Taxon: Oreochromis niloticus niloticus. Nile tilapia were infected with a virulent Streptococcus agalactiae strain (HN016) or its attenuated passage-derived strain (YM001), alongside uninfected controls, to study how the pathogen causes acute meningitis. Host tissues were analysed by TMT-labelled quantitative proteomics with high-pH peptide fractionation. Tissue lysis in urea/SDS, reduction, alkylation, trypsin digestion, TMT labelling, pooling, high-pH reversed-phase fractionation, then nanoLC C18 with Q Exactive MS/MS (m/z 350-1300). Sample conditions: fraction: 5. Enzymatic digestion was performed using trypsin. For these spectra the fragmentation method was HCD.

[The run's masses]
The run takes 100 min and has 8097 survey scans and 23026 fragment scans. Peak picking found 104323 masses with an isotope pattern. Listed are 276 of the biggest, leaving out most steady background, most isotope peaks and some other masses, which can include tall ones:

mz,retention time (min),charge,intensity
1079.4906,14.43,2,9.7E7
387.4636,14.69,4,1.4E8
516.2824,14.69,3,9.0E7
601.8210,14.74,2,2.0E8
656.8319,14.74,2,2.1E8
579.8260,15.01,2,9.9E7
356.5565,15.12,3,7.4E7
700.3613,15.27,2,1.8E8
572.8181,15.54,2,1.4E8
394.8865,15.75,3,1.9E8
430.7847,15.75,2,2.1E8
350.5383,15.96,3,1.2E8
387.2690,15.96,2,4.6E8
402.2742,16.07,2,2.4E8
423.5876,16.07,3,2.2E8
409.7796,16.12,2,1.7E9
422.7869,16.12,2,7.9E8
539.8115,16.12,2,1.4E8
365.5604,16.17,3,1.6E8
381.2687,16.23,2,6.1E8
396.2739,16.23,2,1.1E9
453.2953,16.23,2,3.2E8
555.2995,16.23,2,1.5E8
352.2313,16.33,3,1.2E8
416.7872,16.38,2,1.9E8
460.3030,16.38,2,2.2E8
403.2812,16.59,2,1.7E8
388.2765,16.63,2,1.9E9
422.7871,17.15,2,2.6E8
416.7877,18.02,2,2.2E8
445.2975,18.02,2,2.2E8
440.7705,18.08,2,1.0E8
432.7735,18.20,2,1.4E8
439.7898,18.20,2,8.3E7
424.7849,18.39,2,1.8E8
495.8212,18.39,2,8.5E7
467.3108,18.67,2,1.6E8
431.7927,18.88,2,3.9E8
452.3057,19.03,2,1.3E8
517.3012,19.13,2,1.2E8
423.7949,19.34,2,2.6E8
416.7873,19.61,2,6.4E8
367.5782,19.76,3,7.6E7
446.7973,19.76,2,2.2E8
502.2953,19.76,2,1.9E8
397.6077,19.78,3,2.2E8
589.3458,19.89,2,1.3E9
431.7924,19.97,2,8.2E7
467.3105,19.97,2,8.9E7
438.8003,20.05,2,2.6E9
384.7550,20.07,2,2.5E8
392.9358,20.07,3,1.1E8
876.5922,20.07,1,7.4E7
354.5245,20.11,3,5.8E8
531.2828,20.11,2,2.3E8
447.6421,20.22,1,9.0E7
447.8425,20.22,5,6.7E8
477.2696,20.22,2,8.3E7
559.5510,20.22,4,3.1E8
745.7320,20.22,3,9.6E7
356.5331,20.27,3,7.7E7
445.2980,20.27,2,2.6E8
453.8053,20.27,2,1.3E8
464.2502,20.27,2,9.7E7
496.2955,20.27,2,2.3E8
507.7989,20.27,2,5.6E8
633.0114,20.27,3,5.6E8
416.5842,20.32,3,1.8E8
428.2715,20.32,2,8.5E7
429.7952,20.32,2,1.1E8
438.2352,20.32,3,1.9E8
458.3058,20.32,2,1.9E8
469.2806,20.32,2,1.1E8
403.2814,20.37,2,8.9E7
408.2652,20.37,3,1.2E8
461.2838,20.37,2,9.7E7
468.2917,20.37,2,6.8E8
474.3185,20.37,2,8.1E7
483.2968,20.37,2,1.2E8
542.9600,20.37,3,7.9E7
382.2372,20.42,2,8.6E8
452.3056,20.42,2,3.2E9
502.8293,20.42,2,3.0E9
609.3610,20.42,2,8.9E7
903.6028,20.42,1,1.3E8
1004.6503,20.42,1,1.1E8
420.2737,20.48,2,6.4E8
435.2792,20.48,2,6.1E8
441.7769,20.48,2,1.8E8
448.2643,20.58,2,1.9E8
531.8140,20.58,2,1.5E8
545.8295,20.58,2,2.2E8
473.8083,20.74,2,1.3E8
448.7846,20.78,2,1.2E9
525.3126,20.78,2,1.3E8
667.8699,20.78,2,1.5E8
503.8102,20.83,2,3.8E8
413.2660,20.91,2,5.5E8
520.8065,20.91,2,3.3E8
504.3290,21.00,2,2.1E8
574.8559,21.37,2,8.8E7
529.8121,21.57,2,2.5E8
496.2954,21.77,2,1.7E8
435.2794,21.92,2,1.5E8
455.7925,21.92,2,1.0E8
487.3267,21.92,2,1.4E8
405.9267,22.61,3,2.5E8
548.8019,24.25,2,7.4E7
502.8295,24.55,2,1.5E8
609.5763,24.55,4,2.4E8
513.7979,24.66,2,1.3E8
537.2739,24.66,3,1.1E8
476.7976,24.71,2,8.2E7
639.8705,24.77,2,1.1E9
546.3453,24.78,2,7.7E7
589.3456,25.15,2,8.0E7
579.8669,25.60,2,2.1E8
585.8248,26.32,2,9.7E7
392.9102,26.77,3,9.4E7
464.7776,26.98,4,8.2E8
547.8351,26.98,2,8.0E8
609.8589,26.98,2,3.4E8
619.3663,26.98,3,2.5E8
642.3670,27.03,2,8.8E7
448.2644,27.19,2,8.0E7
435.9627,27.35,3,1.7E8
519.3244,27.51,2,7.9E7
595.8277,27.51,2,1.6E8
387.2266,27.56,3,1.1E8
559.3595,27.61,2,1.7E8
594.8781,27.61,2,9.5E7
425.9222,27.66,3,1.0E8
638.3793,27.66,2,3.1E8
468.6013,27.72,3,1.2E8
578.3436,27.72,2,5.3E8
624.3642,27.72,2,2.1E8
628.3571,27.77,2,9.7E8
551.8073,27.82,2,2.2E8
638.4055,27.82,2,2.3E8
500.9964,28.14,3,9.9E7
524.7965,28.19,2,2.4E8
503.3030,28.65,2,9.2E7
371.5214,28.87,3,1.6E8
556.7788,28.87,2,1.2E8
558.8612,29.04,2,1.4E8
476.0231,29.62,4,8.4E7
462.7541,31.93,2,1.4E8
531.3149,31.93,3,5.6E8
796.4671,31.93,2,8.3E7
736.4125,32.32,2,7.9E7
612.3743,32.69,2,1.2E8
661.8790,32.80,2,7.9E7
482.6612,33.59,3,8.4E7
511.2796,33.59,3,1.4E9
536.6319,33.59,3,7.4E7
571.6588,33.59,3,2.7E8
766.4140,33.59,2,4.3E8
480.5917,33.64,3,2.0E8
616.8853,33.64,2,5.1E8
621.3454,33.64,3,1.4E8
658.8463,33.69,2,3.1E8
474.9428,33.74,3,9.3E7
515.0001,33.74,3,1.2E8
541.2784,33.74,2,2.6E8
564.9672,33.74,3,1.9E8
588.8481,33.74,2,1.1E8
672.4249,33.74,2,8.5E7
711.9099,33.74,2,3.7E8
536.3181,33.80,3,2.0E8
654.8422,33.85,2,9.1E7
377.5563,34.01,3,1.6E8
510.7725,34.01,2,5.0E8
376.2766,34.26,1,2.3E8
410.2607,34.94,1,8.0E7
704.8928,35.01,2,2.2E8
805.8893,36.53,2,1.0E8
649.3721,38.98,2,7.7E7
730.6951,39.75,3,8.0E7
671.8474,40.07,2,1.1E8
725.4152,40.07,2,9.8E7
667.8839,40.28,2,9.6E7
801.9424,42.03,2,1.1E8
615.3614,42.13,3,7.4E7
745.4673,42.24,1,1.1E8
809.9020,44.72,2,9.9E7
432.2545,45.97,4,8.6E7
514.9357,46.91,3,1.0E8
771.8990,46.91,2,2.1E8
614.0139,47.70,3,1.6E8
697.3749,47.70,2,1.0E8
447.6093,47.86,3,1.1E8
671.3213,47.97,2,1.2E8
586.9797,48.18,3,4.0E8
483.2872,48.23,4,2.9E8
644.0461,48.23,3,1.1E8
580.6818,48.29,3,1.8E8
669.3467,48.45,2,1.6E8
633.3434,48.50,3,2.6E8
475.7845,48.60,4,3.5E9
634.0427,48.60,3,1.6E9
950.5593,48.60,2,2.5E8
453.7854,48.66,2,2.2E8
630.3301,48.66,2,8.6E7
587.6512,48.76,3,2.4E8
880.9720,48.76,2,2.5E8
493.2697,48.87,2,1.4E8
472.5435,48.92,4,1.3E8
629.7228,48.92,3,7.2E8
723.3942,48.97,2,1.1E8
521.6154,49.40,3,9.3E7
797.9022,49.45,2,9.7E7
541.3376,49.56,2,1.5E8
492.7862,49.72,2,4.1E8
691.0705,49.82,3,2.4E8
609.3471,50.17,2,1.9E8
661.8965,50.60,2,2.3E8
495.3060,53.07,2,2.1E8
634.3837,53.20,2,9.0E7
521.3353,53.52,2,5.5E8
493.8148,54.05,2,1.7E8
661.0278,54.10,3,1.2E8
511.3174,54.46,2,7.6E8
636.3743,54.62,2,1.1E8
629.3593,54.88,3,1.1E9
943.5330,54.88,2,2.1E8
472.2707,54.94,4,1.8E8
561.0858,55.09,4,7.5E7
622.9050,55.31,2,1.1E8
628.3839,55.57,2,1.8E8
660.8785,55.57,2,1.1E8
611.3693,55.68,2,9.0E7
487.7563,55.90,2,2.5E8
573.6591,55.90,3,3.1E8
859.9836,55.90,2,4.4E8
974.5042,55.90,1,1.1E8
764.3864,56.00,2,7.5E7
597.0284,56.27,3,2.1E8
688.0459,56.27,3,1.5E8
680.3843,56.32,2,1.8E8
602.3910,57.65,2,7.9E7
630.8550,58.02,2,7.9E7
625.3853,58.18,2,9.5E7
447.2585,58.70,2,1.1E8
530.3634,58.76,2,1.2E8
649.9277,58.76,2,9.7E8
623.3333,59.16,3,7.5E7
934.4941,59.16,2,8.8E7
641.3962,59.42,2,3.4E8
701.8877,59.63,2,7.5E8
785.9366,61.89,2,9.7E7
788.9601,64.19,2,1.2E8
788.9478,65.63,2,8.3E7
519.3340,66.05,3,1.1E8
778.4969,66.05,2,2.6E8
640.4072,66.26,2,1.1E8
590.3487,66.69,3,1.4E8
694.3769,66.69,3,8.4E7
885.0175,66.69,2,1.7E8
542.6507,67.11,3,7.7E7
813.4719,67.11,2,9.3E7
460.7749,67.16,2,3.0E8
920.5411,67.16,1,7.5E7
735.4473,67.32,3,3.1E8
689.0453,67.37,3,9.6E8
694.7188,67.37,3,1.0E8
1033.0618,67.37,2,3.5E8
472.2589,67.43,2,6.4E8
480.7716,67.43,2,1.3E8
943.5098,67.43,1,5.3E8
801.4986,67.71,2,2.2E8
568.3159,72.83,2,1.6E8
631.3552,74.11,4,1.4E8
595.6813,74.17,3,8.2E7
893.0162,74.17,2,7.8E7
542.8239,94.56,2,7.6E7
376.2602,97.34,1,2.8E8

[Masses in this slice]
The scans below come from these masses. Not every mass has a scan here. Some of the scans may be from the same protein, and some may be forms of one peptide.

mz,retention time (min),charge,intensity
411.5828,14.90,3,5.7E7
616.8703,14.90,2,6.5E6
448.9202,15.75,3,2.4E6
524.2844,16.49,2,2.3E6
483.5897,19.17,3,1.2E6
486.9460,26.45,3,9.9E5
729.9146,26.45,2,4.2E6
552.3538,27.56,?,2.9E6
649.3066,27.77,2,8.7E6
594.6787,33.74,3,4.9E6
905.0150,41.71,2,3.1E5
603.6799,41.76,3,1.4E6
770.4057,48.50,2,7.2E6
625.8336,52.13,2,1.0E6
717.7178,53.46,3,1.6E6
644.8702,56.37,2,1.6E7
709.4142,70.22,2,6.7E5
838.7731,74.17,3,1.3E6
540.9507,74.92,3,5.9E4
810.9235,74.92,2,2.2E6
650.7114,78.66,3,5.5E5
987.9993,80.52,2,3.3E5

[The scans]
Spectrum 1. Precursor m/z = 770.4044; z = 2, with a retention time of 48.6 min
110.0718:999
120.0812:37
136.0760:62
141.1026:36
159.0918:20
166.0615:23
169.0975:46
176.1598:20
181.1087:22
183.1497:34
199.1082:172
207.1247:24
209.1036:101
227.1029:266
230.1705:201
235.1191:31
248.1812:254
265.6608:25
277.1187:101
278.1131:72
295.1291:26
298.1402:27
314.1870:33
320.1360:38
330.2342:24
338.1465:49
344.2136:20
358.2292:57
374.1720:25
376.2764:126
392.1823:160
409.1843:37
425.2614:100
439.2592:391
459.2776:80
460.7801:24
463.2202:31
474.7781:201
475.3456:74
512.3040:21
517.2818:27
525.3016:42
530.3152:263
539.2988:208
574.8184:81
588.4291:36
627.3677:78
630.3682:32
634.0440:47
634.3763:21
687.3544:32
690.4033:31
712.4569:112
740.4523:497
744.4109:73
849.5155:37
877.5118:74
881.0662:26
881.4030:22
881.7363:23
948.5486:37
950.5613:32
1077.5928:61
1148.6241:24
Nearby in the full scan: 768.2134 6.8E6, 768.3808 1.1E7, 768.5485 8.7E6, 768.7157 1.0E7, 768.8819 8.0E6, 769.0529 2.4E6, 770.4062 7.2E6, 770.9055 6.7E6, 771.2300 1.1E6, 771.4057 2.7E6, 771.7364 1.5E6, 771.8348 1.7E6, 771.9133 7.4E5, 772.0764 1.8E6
Peptide matches: {"[+229.1629]-QTAPIHAEAPEF": 0.99}
Assignments:
110.0718  Imm-H
120.0812  Imm-F
141.1026  internal AP-CO
169.0975  internal AP
181.1087  internal HA-CO
199.1082  internal PE-CO
209.1036  internal HA
227.1029  internal PE
230.1705  cleaved tag
277.1187  y2-H2O
295.1291  y2
298.1402  internal EAP
320.1360  internal HAE-H2O
330.2342  a1
338.1465  internal HAE
358.2292  b1
374.1720  y3-H2O
392.1823  y3
409.1843  internal HAEA
439.2592  b6^2
459.2776  b2
463.2202  y4
474.7781  b7^2
512.3040  b3-H2O
530.3152  b3
539.2988  b8^2
574.8184  b9^2
627.3677  b4
712.4569  a5
740.4523  b5
849.5155  a6
877.5118  b6
948.5486  b7
1077.5928  b8
1148.6241  b9

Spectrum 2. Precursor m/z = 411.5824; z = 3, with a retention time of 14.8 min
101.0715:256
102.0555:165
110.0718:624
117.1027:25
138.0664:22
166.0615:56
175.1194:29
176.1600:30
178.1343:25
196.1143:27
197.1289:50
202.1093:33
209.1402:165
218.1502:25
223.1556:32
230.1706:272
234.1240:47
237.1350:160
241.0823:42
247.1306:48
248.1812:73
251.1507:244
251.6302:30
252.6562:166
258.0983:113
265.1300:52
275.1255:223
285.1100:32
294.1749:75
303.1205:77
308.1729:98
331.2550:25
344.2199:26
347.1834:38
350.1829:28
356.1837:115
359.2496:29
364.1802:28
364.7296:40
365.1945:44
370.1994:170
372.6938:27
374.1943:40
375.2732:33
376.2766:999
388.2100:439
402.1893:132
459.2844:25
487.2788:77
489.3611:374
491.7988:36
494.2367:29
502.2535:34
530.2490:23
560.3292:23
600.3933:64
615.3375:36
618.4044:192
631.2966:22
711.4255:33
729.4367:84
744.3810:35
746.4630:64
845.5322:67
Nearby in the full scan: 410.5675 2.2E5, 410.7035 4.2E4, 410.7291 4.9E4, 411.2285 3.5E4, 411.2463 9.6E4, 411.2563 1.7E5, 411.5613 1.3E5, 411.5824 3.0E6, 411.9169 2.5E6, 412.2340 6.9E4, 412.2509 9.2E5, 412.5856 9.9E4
Peptide matches: {"LHHVQELK[+229.1629]": 0.99}
Assignments:
101.0715  Imm-Q
102.0555  Imm-E
110.0718  Imm-H
209.1402  internal HV-CO
223.1556  a2
230.1706  cleaved tag
237.1350  internal HV
247.1306  internal HH-CO
251.1507  b2
275.1255  internal HH
308.1729  b5^2
359.2496  y1-NH3
364.1802  b6-NH3^2
364.7296  y4-H2O^2
365.1945  internal HVQ
370.1994  b3-H2O
372.6938  b6^2
374.1943  internal HHV
376.2766  y1
388.2100  b3
459.2844  a4
487.2788  b4
489.3611  y2
491.7988  y6^2
494.2367  internal HVQE
502.2535  internal HHVQ
560.3292  y7^2
600.3933  y3-H2O
615.3375  b5
618.4044  y3
729.4367  y4-NH3
744.3810  b6
746.4630  y4
845.5322  y5

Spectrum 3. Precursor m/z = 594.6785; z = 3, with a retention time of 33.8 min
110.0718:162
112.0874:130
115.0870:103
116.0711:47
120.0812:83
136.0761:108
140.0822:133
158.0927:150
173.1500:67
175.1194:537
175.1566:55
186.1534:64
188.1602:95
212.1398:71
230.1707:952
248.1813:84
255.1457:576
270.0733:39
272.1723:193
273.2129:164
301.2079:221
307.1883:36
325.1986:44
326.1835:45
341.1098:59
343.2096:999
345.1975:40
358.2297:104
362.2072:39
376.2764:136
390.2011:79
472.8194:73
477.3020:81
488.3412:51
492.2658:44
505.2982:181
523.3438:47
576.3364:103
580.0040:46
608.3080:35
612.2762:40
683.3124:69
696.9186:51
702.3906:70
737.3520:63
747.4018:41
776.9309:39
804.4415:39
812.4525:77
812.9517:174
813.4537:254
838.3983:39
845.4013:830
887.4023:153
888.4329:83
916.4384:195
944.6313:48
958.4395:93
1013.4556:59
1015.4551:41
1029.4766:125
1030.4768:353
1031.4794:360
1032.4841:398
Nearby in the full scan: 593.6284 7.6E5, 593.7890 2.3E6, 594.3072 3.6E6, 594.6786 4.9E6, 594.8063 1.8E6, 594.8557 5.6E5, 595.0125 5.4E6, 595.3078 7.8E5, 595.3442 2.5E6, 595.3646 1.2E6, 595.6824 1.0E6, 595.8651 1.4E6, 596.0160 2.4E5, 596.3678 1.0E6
Peptide matches: {"[+229.1629]-C[+57.0215]FAETPNK[+229.1629]K[+229.1629]": 0.90}
Assignments:
120.0812  Imm-F
230.1707  cleaved tag
362.2072  a1
376.2764  y1
390.2011  b1
472.8194  y4^2
523.3438  y5^2
608.3080  b3
696.9186  y8^2
737.3520  b4
838.3983  b5
944.6313  y4
1031.4794  b7-H2O
1032.4841  b7-H2O M+1

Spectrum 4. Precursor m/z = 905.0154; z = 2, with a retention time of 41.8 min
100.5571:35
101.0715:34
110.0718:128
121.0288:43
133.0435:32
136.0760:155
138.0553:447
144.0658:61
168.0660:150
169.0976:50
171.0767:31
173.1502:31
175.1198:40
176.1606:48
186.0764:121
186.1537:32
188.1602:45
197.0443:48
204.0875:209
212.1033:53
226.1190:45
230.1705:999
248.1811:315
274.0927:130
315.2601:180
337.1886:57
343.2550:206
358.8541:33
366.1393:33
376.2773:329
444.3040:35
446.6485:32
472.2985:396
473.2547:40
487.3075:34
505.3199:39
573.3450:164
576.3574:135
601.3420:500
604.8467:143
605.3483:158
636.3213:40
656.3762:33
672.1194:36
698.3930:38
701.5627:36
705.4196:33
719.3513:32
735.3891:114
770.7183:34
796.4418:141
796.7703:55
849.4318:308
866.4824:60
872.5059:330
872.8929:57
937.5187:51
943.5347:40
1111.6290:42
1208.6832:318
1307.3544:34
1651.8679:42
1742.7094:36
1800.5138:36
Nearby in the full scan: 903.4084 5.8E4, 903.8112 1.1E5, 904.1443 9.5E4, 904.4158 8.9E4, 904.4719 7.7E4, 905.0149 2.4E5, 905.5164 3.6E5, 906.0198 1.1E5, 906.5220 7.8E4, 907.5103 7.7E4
Peptide matches: {"[+229.1629]-IEEPPAAPAQAEK[+229.1629]": 0.99}
Assignments:
101.0715  Imm-Q
230.1705  cleaved tag
315.2601  a1
337.1886  internal PPAA
343.2550  b1
376.2773  y1
444.3040  a2
472.2985  b2
487.3075  y2-H2O
505.3199  y2
573.3450  a3
576.3574  y3
601.3420  b3
604.8467  y10^2
605.3483  y10^2 M+1
698.3930  b4
866.4824  b6
872.5059  y6
937.5187  b7
943.5347  y7
1111.6290  y9
1208.6832  y10

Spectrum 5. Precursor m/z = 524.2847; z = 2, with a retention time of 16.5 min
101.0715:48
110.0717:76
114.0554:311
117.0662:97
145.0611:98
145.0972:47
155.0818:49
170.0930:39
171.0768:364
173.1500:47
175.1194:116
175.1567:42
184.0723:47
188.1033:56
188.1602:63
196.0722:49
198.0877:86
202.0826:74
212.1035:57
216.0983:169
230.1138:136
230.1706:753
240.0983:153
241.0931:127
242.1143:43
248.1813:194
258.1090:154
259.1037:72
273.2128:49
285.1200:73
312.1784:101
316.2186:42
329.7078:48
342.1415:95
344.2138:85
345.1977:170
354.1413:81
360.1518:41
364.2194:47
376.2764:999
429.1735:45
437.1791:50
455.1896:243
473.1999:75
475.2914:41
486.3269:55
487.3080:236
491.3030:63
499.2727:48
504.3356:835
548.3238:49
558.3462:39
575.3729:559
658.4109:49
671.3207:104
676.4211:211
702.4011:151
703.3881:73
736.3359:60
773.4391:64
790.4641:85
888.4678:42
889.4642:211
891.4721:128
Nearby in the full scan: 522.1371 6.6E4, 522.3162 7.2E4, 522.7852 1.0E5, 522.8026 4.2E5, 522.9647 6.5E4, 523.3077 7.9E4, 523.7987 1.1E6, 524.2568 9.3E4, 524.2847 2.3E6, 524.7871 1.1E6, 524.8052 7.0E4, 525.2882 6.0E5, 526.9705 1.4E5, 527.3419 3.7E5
Peptide matches: {"[+42.0106]-AGSNTAQK[+229.1629]": 0.95}
Assignments:
101.0715  Imm-Q
114.0554  b1
117.0662  internal GS-CO
145.0611  internal GS
171.0768  b2
184.0723  internal SN-H2O
188.1033  internal NT-CO
198.0877  internal NT-H2O
202.0826  internal SN
216.0983  internal NT
230.1138  a3
230.1706  cleaved tag
240.0983  b3-H2O
241.0931  internal GSN-H2O
258.1090  b3
259.1037  internal GSN
329.7078  y4-H2O^2
354.1413  b4-H2O
360.1518  internal GSNT
376.2764  y1
455.1896  b5-H2O
473.1999  b5
486.3269  y2-H2O
487.3080  y2-NH3
504.3356  y2
558.3462  y3-NH3
575.3729  y3
658.4109  y4-H2O
676.4211  y4
773.4391  y5-NH3
790.4641  y5

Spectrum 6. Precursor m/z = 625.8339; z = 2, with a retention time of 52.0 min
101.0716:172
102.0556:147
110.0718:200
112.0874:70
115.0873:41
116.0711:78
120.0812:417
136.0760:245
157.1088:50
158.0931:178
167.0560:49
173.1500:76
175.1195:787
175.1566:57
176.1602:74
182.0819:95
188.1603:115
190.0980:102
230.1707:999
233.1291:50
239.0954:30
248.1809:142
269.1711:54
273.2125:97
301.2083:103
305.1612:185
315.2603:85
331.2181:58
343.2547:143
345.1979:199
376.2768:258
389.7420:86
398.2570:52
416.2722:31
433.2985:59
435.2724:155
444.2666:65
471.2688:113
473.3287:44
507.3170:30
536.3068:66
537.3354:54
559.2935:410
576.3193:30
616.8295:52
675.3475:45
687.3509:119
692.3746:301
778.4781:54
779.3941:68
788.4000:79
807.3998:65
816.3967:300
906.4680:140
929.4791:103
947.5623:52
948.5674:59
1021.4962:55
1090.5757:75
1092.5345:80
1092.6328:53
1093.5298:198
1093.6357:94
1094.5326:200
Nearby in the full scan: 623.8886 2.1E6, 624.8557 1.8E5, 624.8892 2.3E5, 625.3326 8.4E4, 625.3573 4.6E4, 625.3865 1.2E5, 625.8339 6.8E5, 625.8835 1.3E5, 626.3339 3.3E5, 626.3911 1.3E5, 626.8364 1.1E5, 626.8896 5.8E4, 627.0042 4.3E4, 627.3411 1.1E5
Peptide matches: {"[+229.1629]-DVDQELFR": 0.99}
Assignments:
101.0716  Imm-Q
102.0556  Imm-E
112.0874  Imm-R-NH3
120.0812  Imm-F
157.1088  y1-H2O
158.0931  y1-NH3
175.1195  y1
230.1707  cleaved tag
305.1612  y2-NH3
345.1979  b1
416.2722  a2
435.2724  y3
444.2666  b2
559.2935  b3
616.8295  prec-H2O^2
675.3475  y5-NH3
687.3509  b4
692.3746  y5
788.4000  a5
807.3998  y6
816.3967  b5
906.4680  y7
929.4791  b6

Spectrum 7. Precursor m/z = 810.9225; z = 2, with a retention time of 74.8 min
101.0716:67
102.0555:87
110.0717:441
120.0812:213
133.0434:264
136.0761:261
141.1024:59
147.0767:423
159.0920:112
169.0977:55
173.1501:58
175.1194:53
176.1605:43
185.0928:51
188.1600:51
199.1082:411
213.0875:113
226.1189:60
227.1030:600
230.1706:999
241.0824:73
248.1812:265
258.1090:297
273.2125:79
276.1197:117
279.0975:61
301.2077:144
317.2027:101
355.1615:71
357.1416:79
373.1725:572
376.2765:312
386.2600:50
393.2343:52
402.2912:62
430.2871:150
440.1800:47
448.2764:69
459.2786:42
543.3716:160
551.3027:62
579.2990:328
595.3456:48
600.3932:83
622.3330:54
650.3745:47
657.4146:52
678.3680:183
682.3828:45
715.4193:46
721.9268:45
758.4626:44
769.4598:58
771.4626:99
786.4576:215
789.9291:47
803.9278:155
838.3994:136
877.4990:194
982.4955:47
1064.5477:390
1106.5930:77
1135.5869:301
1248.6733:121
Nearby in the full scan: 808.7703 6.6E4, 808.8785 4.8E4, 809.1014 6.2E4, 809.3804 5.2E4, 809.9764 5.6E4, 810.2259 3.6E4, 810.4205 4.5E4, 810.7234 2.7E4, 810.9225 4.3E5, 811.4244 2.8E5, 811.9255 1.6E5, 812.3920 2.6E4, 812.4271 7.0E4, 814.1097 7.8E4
Peptide matches: {"[+229.1629]-SILGGEYDALPEQ": 0.99}
Assignments:
101.0716  Imm-Q
102.0555  Imm-E
136.0761  Imm-Y
147.0767  y1
230.1706  cleaved tag
258.1090  y2-H2O
276.1197  y2
317.2027  b1
355.1615  y3-H2O
373.1725  y3
402.2912  a2
430.2871  b2
543.3716  b3
600.3932  b4
657.4146  b5
758.4626  a6
786.4576  b6
1064.5477  b8
1135.5869  b9
1248.6733  b10

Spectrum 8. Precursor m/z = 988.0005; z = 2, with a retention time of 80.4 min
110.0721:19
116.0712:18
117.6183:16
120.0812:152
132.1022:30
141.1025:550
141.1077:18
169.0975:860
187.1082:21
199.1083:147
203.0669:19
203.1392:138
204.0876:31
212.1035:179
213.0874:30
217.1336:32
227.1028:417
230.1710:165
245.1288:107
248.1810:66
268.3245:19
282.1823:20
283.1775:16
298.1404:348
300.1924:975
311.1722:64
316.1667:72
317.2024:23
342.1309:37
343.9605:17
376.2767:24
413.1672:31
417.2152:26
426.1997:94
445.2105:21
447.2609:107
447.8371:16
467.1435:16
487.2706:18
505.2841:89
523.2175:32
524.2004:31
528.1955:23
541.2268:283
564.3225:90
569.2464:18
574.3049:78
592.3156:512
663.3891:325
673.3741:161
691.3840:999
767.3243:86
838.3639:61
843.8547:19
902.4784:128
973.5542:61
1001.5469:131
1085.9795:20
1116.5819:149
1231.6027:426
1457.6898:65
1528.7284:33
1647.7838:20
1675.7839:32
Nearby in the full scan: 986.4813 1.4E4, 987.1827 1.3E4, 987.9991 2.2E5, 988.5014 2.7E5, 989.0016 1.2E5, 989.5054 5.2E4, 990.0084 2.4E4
Peptide matches: unknown

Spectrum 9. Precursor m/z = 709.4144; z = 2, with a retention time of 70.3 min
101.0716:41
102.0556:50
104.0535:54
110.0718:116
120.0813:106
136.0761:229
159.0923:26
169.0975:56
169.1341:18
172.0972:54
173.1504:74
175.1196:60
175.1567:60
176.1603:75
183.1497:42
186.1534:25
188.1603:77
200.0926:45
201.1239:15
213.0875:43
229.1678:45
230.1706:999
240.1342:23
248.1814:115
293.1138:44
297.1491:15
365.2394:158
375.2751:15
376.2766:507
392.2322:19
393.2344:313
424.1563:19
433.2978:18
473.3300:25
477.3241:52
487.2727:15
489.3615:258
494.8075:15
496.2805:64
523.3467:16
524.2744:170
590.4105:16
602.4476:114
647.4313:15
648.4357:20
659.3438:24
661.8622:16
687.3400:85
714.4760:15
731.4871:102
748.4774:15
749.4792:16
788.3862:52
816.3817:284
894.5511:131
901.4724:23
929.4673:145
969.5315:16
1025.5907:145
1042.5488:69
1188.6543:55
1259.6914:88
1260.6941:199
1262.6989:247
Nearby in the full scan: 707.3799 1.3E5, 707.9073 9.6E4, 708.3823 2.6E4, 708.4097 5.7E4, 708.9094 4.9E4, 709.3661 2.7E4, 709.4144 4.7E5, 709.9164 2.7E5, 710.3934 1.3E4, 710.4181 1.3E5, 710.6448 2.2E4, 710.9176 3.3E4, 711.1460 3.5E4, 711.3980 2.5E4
Peptide matches: {"[+229.1629]-YMYEILK[+229.1629]": 0.50, "[+229.1629]-YMYELLK[+229.1629]": 0.50}
I/L variants: identical fragment masses.
Assignments under the best match:
102.0556  Imm-E
104.0535  Imm-M
136.0761  Imm-Y
230.1706  cleaved tag
293.1138  internal YE
365.2394  a1
376.2766  y1
393.2344  b1
424.1563  internal MYE
489.3615  y2
496.2805  a2
524.2744  b2
602.4476  y3
659.3438  a3
687.3400  b3
731.4871  y4
788.3862  a4
816.3817  b4
894.5511  y5
901.4724  a5
929.4673  b5
1025.5907  y6
1042.5488  b6

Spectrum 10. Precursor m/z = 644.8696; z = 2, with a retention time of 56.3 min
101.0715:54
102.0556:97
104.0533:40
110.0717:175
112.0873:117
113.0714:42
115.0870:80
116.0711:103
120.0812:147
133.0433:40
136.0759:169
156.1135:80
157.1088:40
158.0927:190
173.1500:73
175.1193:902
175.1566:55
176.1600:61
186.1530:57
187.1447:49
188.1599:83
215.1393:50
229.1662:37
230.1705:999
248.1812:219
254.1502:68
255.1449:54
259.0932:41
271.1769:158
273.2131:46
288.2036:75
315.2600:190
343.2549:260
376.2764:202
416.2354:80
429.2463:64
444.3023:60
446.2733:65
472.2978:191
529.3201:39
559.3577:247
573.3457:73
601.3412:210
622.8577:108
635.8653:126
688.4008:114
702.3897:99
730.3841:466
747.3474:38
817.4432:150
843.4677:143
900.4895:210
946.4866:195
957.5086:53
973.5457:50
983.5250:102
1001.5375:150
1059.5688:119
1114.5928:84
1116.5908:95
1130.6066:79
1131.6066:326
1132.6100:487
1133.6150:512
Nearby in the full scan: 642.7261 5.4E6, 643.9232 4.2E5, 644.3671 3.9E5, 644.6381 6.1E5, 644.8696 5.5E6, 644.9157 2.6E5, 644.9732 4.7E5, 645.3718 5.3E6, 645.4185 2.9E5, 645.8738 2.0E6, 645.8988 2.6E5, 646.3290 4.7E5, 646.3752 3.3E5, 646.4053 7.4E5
Peptide matches: {"[+229.1629]-LEEEIGTLR": 0.99}
Assignments:
102.0556  Imm-E
112.0873  Imm-R-NH3
157.1088  y1-H2O
158.0927  y1-NH3
175.1193  y1
187.1447  internal TL-CO
215.1393  internal TL
230.1705  cleaved tag
259.0932  internal EE
271.1769  y2-NH3
288.2036  y2
315.2600  a1
343.2549  b1
429.2463  y4-NH3
444.3023  a2
446.2733  y4
472.2978  b2
559.3577  y5
573.3457  a3
601.3412  b3
635.8653  prec-H2O^2
688.4008  y6
702.3897  a4
730.3841  b4
817.4432  y7
843.4677  b5
900.4895  b6
946.4866  y8
973.5457  a7
983.5250  b7-H2O
1001.5375  b7

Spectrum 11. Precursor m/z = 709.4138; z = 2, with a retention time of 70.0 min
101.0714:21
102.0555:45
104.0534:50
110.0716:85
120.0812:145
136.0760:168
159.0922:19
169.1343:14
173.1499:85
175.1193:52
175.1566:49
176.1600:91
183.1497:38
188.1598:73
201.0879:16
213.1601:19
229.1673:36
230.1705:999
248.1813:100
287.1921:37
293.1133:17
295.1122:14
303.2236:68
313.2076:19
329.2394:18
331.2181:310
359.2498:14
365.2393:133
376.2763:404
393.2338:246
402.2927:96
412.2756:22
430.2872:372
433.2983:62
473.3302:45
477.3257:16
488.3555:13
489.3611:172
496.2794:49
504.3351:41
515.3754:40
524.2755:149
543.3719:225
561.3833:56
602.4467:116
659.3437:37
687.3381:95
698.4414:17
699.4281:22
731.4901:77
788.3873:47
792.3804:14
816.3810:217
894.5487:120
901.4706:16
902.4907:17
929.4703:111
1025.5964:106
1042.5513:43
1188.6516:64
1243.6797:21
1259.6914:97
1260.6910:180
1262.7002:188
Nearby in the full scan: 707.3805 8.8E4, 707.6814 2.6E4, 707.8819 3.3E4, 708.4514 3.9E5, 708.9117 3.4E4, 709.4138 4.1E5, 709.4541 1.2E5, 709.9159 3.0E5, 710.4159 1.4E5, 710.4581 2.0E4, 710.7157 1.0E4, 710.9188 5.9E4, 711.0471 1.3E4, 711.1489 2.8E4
Peptide matches: {"[+229.1629]-YMYEILK[+229.1629]": 0.50, "[+229.1629]-YMYELLK[+229.1629]": 0.50}
I/L variants: identical fragment masses.
Assignments under the best match:
102.0555  Imm-E
104.0534  Imm-M
136.0760  Imm-Y
230.1705  cleaved tag
359.2498  y1-NH3
365.2393  a1
376.2763  y1
393.2338  b1
489.3611  y2
496.2794  a2
524.2755  b2
602.4467  y3
659.3437  a3
687.3381  b3
731.4901  y4
788.3873  a4
816.3810  b4
894.5487  y5
901.4706  a5
929.4703  b5
1025.5964  y6
1042.5513  b6

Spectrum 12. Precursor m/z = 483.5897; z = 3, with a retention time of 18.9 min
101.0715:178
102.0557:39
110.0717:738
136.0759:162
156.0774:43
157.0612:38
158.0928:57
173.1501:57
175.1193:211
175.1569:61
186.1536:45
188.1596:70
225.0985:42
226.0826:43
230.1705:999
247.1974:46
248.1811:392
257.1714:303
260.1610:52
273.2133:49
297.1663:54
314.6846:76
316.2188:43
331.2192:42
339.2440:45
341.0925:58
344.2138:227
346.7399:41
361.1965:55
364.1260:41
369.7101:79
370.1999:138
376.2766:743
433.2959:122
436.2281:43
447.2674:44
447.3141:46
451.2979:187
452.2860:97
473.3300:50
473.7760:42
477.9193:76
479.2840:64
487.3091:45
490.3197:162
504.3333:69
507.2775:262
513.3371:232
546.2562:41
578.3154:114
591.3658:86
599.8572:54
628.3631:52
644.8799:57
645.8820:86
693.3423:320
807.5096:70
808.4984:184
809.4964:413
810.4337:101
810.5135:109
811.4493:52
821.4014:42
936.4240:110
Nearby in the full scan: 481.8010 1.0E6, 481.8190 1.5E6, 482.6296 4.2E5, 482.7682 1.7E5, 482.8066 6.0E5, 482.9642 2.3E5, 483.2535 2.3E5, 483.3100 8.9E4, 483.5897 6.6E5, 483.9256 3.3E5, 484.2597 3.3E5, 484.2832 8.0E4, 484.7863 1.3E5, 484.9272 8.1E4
Peptide matches: {"[+229.1629]-NYADQDHK[+229.1629]": 0.99}
Assignments:
101.0715  Imm-Q
110.0717  Imm-H
136.0759  Imm-Y
230.1705  cleaved tag
257.1714  y2^2
314.6846  y3^2
316.2188  a1
344.2138  b1
369.7101  y4-H2O^2
370.1999  y4-NH3^2
376.2766  y1
436.2281  y5^2
477.9193  prec-NH3^3
479.2840  a2
507.2775  b2
513.3371  y2
578.3154  b3
628.3631  y3
693.3423  b4
821.4014  b5
936.4240  b6

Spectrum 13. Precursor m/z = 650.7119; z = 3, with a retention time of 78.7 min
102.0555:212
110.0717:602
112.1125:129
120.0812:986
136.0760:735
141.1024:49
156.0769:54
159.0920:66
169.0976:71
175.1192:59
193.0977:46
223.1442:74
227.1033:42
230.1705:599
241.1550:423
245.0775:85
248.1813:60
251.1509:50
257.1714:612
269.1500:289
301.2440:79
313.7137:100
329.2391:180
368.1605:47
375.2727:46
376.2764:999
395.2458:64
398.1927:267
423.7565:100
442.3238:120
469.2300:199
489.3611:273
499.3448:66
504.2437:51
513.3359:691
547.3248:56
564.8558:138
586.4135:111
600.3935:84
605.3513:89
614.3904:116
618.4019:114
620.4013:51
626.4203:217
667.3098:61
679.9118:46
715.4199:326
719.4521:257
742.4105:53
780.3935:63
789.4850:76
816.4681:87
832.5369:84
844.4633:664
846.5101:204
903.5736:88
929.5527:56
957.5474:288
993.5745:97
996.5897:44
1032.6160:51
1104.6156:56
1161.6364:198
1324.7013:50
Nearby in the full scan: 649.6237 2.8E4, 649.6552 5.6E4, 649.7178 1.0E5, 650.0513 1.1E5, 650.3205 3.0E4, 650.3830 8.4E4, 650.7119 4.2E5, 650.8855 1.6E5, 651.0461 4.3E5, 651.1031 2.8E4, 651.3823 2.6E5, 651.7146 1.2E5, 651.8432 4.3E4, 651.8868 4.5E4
Peptide matches: {"[+229.1629]-VLGTDELFGYLHK[+229.1629]": 0.99}
Assignments:
102.0555  Imm-E
110.0717  Imm-H
120.0812  Imm-F
136.0760  Imm-Y
230.1705  cleaved tag
245.0775  internal DE
251.1509  internal LH
257.1714  y2^2
301.2440  a1
313.7137  y3^2
329.2391  b1
368.1605  internal FGY
376.2764  y1
395.2458  y4^2
423.7565  y5^2
442.3238  b2
499.3448  b3
513.3359  y2
600.3935  b4
626.4203  y3
715.4199  b5
789.4850  y4
816.4681  a6
844.4633  b6
846.5101  y5
929.5527  a7
957.5474  b7
993.5745  y6
1104.6156  b8
1161.6364  b9
1324.7013  b10

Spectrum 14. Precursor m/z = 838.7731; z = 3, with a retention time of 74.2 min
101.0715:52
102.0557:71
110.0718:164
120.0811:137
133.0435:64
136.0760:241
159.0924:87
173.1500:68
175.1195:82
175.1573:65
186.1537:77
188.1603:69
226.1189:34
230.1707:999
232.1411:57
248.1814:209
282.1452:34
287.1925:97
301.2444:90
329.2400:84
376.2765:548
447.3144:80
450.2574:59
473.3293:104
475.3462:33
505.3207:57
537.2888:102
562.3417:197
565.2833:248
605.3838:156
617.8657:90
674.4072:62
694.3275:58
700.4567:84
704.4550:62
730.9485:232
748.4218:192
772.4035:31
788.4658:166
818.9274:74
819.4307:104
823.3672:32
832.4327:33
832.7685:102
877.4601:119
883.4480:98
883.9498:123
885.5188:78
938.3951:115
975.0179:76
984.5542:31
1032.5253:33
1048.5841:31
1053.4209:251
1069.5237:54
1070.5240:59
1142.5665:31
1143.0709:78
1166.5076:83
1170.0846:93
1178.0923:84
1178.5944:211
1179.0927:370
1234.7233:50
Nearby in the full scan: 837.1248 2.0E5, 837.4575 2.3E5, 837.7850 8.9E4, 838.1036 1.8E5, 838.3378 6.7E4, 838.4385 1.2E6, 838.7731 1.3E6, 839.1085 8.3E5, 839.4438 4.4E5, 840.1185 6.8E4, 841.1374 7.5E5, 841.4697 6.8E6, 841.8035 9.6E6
Peptide matches: unassigned

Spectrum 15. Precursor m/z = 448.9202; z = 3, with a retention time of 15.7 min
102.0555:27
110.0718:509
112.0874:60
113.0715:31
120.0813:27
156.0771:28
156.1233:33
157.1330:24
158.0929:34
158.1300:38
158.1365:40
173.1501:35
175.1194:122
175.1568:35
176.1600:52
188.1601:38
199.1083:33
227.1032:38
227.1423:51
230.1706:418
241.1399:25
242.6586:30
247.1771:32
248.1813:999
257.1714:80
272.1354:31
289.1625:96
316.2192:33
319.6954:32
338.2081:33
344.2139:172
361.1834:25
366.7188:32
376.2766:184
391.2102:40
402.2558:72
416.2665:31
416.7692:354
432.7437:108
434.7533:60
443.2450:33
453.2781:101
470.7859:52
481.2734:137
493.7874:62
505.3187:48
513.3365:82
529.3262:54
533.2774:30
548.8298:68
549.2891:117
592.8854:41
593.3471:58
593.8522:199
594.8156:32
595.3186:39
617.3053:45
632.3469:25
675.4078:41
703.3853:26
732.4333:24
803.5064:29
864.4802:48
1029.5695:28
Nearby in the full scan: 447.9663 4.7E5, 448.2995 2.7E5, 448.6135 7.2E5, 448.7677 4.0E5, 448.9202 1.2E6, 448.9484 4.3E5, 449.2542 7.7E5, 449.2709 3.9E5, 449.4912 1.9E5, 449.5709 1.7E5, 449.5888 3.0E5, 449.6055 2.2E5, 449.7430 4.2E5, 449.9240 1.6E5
Peptide matches: unassigned

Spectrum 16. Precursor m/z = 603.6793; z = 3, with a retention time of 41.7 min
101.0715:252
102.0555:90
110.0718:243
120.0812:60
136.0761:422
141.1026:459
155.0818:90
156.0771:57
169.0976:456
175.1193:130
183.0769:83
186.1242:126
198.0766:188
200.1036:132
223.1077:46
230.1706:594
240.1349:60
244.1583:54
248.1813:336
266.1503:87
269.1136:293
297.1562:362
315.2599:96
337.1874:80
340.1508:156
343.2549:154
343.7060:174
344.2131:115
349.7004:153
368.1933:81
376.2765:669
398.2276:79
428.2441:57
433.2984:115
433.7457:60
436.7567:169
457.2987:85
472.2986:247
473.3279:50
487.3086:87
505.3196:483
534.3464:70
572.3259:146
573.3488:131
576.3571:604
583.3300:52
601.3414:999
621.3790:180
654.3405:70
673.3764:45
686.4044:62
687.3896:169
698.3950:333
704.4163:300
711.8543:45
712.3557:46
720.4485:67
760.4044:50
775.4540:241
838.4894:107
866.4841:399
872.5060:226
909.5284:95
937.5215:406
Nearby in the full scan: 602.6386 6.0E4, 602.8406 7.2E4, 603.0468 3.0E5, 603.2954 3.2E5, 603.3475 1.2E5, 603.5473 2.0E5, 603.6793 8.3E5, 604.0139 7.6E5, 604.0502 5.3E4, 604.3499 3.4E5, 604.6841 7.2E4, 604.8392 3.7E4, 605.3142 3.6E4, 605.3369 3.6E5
Same neutral mass as scan 4, in a different charge state and at about the same time. Shared peaks include scan 4's b3, b4, b6, b7, y1, y2, y3 and y6.
Peptide matches: {"[+229.1629]-IEEPPAAPAQAEK[+229.1629]": 0.99}
Assignments:
101.0715  Imm-Q
102.0555  Imm-E
141.1026  internal PA-CO
169.0976  internal PA
200.1036  internal AQ
230.1706  cleaved tag
240.1349  internal PAA
244.1583  y2-H2O^2
266.1503  internal PPA
297.1562  internal PAQ
315.2599  a1
337.1874  internal PPAA
343.2549  b1
343.7060  y4-H2O^2
368.1933  internal APAQ
376.2765  y1
428.2441  y6-NH3^2
436.7567  y6^2
472.2986  b2
487.3086  y2-H2O
505.3196  y2
573.3488  a3
576.3571  y3
583.3300  b3-H2O
601.3414  b3
686.4044  y4-H2O
687.3896  y4-NH3
698.3950  b4
704.4163  y4
775.4540  y5
838.4894  a6
866.4841  b6
872.5060  y6
909.5284  a7
937.5215  b7

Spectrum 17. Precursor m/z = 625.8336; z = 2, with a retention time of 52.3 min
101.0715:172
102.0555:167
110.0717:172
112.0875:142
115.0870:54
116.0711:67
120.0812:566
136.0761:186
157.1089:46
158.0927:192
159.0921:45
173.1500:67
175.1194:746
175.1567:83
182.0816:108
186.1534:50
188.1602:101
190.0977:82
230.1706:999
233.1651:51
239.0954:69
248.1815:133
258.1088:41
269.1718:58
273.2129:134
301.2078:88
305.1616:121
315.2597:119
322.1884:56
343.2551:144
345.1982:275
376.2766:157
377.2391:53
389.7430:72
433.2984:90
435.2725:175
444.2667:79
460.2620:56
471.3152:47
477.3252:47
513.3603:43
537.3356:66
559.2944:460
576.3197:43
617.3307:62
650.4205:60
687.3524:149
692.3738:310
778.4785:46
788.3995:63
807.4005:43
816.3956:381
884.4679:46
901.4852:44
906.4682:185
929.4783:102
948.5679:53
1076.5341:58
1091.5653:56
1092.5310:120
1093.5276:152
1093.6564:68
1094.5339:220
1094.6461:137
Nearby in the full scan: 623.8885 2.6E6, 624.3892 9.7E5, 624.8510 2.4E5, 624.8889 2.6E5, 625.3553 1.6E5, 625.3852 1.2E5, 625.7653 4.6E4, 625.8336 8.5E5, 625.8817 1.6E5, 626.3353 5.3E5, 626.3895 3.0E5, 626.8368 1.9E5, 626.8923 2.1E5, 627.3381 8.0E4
Same precursor as scan 6 and at about the same time. Recurring here: that scan's b4, b5, b6, y1, y3, y5, y6 and y7.
Peptide matches: {"[+229.1629]-DVDQELFR": 0.99}
Assignments:
101.0715  Imm-Q
102.0555  Imm-E
112.0875  Imm-R-NH3
120.0812  Imm-F
157.1089  y1-H2O
158.0927  y1-NH3
175.1194  y1
230.1706  cleaved tag
258.1088  internal QE
305.1616  y2-NH3
322.1884  y2
345.1982  b1
435.2725  y3
444.2667  b2
559.2944  b3
687.3524  b4
692.3738  y5
788.3995  a5
807.4005  y6
816.3956  b5
901.4852  a6
906.4682  y7
929.4783  b6

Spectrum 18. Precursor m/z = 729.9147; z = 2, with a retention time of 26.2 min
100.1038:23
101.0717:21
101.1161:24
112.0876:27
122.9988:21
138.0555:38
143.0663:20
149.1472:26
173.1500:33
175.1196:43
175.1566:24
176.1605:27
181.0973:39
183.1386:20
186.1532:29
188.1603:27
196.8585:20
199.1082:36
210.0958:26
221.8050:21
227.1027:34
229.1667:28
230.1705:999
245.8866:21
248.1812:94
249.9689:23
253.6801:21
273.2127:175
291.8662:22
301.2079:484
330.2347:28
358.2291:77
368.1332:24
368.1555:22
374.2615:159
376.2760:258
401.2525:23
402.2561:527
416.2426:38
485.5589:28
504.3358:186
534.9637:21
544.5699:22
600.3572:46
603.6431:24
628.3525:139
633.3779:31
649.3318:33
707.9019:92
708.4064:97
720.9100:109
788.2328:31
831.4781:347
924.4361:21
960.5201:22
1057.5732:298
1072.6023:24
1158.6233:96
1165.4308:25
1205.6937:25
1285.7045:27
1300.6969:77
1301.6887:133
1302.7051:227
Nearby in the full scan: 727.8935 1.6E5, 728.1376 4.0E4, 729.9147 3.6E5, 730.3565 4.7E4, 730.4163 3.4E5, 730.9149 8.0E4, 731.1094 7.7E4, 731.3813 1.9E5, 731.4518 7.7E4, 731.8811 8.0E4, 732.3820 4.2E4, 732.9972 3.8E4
Peptide matches: {"[+229.1629]-ATPEPTEQK[+229.1629]": 0.99}
Assignments:
101.0717  Imm-Q
181.0973  internal TP-H2O
199.1082  internal TP
227.1027  internal PE
230.1705  cleaved tag
273.2127  a1
301.2079  b1
374.2615  a2
376.2760  y1
402.2561  b2
416.2426  y5^2
504.3358  y2
600.3572  a4
628.3525  b4
633.3779  y3
720.9100  prec-H2O^2
831.4781  y5
960.5201  y6
1057.5732  y7
1158.6233  y8

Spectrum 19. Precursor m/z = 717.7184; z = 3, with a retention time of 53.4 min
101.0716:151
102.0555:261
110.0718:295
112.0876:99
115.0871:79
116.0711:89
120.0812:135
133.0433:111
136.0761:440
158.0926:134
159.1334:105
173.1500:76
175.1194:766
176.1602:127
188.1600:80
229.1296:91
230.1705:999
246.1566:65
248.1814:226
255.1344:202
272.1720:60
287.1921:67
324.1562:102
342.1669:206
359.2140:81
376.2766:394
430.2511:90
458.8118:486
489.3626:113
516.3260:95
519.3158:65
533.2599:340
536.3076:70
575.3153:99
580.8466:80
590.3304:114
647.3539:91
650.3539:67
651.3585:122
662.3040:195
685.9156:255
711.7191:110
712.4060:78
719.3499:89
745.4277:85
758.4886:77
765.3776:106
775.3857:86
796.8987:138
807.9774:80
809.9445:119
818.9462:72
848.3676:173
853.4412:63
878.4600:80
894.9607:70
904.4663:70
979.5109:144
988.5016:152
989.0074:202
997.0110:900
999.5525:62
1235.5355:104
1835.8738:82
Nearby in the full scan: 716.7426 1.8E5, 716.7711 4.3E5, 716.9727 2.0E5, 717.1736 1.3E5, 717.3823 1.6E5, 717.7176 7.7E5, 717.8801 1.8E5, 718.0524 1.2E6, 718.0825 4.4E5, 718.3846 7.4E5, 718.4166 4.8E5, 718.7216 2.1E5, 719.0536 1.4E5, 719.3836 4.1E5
Peptide matches: {"[+229.1629]-GMDELSEEDK[+229.1629]LTVAR": 0.99}
Assignments:
102.0555  Imm-E
112.0876  Imm-R-NH3
158.0926  y1-NH3
175.1194  y1
229.1296  y2-NH3
230.1705  cleaved tag
246.1566  y2
287.1921  b1
458.8118  y6^2
516.3260  y7^2
533.2599  b3
580.8466  y8^2
662.3040  b4
711.7191  prec-H2O^3
745.4277  y11^2
775.3857  b5
796.8987  b10^2
809.9445  y12^2
853.4412  b11^2
894.9607  b12-H2O^2
1235.5355  b9

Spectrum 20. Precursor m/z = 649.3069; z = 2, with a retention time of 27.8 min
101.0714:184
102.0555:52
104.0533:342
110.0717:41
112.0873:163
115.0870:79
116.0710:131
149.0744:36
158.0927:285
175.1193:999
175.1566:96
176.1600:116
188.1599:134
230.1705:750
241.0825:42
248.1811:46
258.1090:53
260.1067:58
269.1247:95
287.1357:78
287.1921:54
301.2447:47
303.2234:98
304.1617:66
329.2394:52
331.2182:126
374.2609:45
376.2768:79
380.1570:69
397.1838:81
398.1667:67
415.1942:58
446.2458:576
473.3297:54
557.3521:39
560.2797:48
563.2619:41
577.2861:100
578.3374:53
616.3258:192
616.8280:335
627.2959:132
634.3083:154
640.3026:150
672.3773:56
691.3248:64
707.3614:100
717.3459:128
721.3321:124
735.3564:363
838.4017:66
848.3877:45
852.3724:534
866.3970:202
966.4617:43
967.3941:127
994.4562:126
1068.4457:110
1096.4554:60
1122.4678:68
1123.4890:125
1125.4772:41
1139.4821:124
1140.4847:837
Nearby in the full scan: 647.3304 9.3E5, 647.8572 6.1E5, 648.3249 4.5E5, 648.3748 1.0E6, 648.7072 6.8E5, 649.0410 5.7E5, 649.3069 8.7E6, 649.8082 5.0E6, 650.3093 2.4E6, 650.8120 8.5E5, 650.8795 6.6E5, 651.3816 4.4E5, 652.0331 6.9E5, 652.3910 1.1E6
Peptide matches: {"[+229.1629]-TDMGTMQER": 0.99}
Assignments:
101.0714  Imm-Q
102.0555  Imm-E
104.0533  Imm-M
112.0873  Imm-R-NH3
158.0927  y1-NH3
175.1193  y1
230.1705  cleaved tag
258.1090  internal QE
260.1067  internal MQ
287.1357  y2-NH3
303.2234  a1
304.1617  y2
331.2182  b1
415.1942  y3-NH3
446.2458  b2
563.2619  y4
577.2861  b3
634.3083  b4
640.3026  prec-H2O^2
707.3614  a5
717.3459  b5-H2O
721.3321  y6
735.3564  b5
838.4017  a6
848.3877  b6-H2O
852.3724  y7
866.3970  b6
966.4617  a7
967.3941  y8
994.4562  b7
1123.4890  b8

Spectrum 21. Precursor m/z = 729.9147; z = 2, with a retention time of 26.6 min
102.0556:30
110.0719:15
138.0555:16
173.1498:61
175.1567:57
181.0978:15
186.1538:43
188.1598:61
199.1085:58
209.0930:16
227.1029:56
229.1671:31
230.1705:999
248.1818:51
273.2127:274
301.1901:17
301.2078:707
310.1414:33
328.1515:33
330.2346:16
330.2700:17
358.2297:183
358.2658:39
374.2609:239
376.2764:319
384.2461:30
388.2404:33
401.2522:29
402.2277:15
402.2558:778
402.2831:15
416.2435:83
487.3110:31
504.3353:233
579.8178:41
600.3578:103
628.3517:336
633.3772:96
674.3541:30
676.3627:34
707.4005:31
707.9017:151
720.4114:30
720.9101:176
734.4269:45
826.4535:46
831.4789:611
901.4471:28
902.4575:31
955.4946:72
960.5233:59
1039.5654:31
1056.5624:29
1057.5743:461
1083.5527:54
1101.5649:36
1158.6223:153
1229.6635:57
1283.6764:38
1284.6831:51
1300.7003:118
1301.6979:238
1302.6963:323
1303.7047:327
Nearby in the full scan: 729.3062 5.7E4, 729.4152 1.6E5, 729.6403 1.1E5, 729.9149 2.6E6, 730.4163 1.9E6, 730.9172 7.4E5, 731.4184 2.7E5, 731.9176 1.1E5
Same precursor as scan 18 and at about the same time. The peaks in common include scan 18's y1, y2, y3, y5, y5^2, y6, y7 and y8.
Peptide matches: {"[+229.1629]-ATPEPTEQK[+229.1629]": 0.99}
Assignments:
102.0556  Imm-E
181.0978  internal TP-H2O
199.1085  internal TP
209.0930  internal PE-H2O
227.1029  internal PE
230.1705  cleaved tag
273.2127  a1
301.2078  b1
310.1414  internal TPE-H2O
328.1515  internal TPE
358.2658  y1-H2O
374.2609  a2
376.2764  y1
384.2461  b2-H2O
402.2558  b2
416.2435  y5^2
487.3110  y2-NH3
504.3353  y2
579.8178  y8^2
600.3578  a4
628.3517  b4
633.3772  y3
707.4005  b5-H2O
720.9101  prec-H2O^2
734.4269  y4
826.4535  b6
831.4789  y5
955.4946  b7
960.5233  y6
1039.5654  y7-H2O
1057.5743  y7
1083.5527  b8
1158.6223  y8

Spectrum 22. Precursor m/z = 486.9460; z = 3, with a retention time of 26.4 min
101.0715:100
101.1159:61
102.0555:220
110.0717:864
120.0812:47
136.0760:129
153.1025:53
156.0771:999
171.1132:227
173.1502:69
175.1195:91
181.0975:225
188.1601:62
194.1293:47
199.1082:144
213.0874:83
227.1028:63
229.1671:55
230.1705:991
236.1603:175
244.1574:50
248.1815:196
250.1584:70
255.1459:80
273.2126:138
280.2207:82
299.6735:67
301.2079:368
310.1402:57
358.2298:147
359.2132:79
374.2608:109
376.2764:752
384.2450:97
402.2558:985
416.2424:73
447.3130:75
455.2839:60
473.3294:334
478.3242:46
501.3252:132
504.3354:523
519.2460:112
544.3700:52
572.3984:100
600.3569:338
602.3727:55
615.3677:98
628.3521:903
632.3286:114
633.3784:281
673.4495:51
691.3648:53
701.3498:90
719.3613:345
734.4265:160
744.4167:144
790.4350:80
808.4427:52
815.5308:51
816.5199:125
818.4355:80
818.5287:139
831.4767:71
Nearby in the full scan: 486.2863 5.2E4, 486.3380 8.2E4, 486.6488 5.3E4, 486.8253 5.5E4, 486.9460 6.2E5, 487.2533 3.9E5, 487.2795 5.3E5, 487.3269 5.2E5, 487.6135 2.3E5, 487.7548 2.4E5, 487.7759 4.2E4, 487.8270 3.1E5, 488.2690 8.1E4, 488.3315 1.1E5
Same neutral mass as scan 18, in a different charge state and at about the same time. The peaks in common include scan 18's b1, b2, b4, y1, y2, y3, y5 and y5^2.
Peptide matches: {"[+229.1629]-ATPEPTEQK[+229.1629]": 0.99}
Assignments:
101.0715  Imm-Q
102.0555  Imm-E
230.1705  cleaved tag
244.1574  y2-NH3^2
273.2126  a1
301.2079  b1
374.2608  a2
376.2764  y1
384.2450  b2-H2O
402.2558  b2
416.2424  y5^2
504.3354  y2
600.3569  a4
615.3677  y3-H2O
628.3521  b4
633.3784  y3
734.4265  y4
808.4427  b6-H2O
831.4767  y5

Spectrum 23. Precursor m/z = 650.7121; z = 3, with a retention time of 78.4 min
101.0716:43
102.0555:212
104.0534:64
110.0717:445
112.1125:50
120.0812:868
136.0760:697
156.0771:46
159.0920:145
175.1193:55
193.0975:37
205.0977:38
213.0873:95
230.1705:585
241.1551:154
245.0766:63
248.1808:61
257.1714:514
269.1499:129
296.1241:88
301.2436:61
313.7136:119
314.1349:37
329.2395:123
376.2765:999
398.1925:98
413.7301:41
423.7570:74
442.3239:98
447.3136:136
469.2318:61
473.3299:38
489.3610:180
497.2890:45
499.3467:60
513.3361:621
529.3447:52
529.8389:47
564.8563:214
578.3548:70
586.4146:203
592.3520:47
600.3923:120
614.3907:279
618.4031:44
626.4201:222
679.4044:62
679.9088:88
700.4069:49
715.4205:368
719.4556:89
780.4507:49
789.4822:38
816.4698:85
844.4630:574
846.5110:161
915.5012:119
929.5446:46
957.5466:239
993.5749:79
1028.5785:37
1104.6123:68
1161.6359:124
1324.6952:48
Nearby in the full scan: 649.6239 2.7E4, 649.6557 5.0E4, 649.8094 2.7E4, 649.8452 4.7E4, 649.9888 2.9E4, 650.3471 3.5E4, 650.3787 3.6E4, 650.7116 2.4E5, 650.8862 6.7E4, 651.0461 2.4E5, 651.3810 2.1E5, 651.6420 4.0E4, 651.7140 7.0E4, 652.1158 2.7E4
The same precursor as scan 13 and at about the same time. Shared peaks include that scan's y2, y2^2, y3, y3^2, y4, y5, y5^2 and y6.
Peptide matches: {"[+229.1629]-VLGTDELFGYLHK[+229.1629]": 0.99}
Assignments:
102.0555  Imm-E
110.0717  Imm-H
120.0812  Imm-F
136.0760  Imm-Y
205.0977  internal FG
230.1705  cleaved tag
245.0766  internal DE
257.1714  y2^2
301.2436  a1
313.7136  y3^2
329.2395  b1
376.2765  y1
423.7570  y5^2
442.3239  b2
497.2890  y6^2
499.3467  b3
513.3361  y2
600.3923  b4
626.4201  y3
715.4205  b5
789.4822  y4
816.4698  a6
844.4630  b6
846.5110  y5
957.5466  b7
993.5749  y6
1104.6123  b8
1161.6359  b9
1324.6952  b10

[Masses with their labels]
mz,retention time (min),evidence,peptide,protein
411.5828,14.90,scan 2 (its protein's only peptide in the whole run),LHHVQELK[+229.1629],fabp10a (rests on one peptide)
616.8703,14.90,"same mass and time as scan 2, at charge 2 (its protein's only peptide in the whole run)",LHHVQELK[+229.1629],fabp10a (rests on one peptide)
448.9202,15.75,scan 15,unlabelled,-
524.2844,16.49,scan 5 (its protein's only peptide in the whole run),[+42.0106]-AGSNTAQK[+229.1629],COPS5 (rests on one peptide)
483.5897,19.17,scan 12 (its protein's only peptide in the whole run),[+229.1629]-NYADQDHK[+229.1629],Sodium channel protein (A0A669CE18) (rests on one peptide)
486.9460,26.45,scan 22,[+229.1629]-ATPEPTEQK[+229.1629],EIF4G1
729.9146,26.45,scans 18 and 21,[+229.1629]-ATPEPTEQK[+229.1629],EIF4G1
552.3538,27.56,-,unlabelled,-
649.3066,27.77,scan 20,[+229.1629]-TDMGTMQER,ATP5F1B
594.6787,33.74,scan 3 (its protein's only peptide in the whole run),[+229.1629]-C[+57.0215]FAETPNK[+229.1629]K[+229.1629],EFTUD2 (rests on one peptide)
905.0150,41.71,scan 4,[+229.1629]-IEEPPAAPAQAEK[+229.1629],EIF4G1
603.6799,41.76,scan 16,[+229.1629]-IEEPPAAPAQAEK[+229.1629],EIF4G1
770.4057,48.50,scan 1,[+229.1629]-QTAPIHAEAPEF,ATP5F1B
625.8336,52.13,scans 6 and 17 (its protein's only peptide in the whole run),[+229.1629]-DVDQELFR,commd5 (rests on one peptide)
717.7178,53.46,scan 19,[+229.1629]-GMDELSEEDK[+229.1629]LTVAR,ATP5F1B
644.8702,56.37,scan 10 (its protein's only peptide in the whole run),[+229.1629]-LEEEIGTLR,RNF217 (rests on one peptide)
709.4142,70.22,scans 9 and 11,[+229.1629]-YMYEILK[+229.1629] (I or L uncertain),CSNK2A2
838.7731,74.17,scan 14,unlabelled,-
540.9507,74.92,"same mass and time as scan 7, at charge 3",[+229.1629]-SILGGEYDALPEQ,ATP5F1B
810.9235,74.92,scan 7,[+229.1629]-SILGGEYDALPEQ,ATP5F1B
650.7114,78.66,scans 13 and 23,[+229.1629]-VLGTDELFGYLHK[+229.1629],CSNK2A2
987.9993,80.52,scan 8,unlabelled,-

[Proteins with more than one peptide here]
- Scans 1, 7, 19 and 20: 4 peptides of ATP synthase subunit beta (ATP5F1B, A0A669D3C8). These scans cover residues 151-162, 326-334, 431-445 and 482-494 of its 550 residues.
- Scans 4, 16, 18, 21 and 22: 2 peptides of Eukaryotic translation initiation factor 4 gamma, 1a (EIF4G1, A0A669DQA1). These scans cover residues 374-386 and 645-653 of its 1682 residues.
- Scans 9, 11, 13 and 23: 2 peptides of non-specific serine/threonine protein kinase (CSNK2A2, A0A669F6G8). These scans cover residues 233-239 and 345-357 of its 445 residues.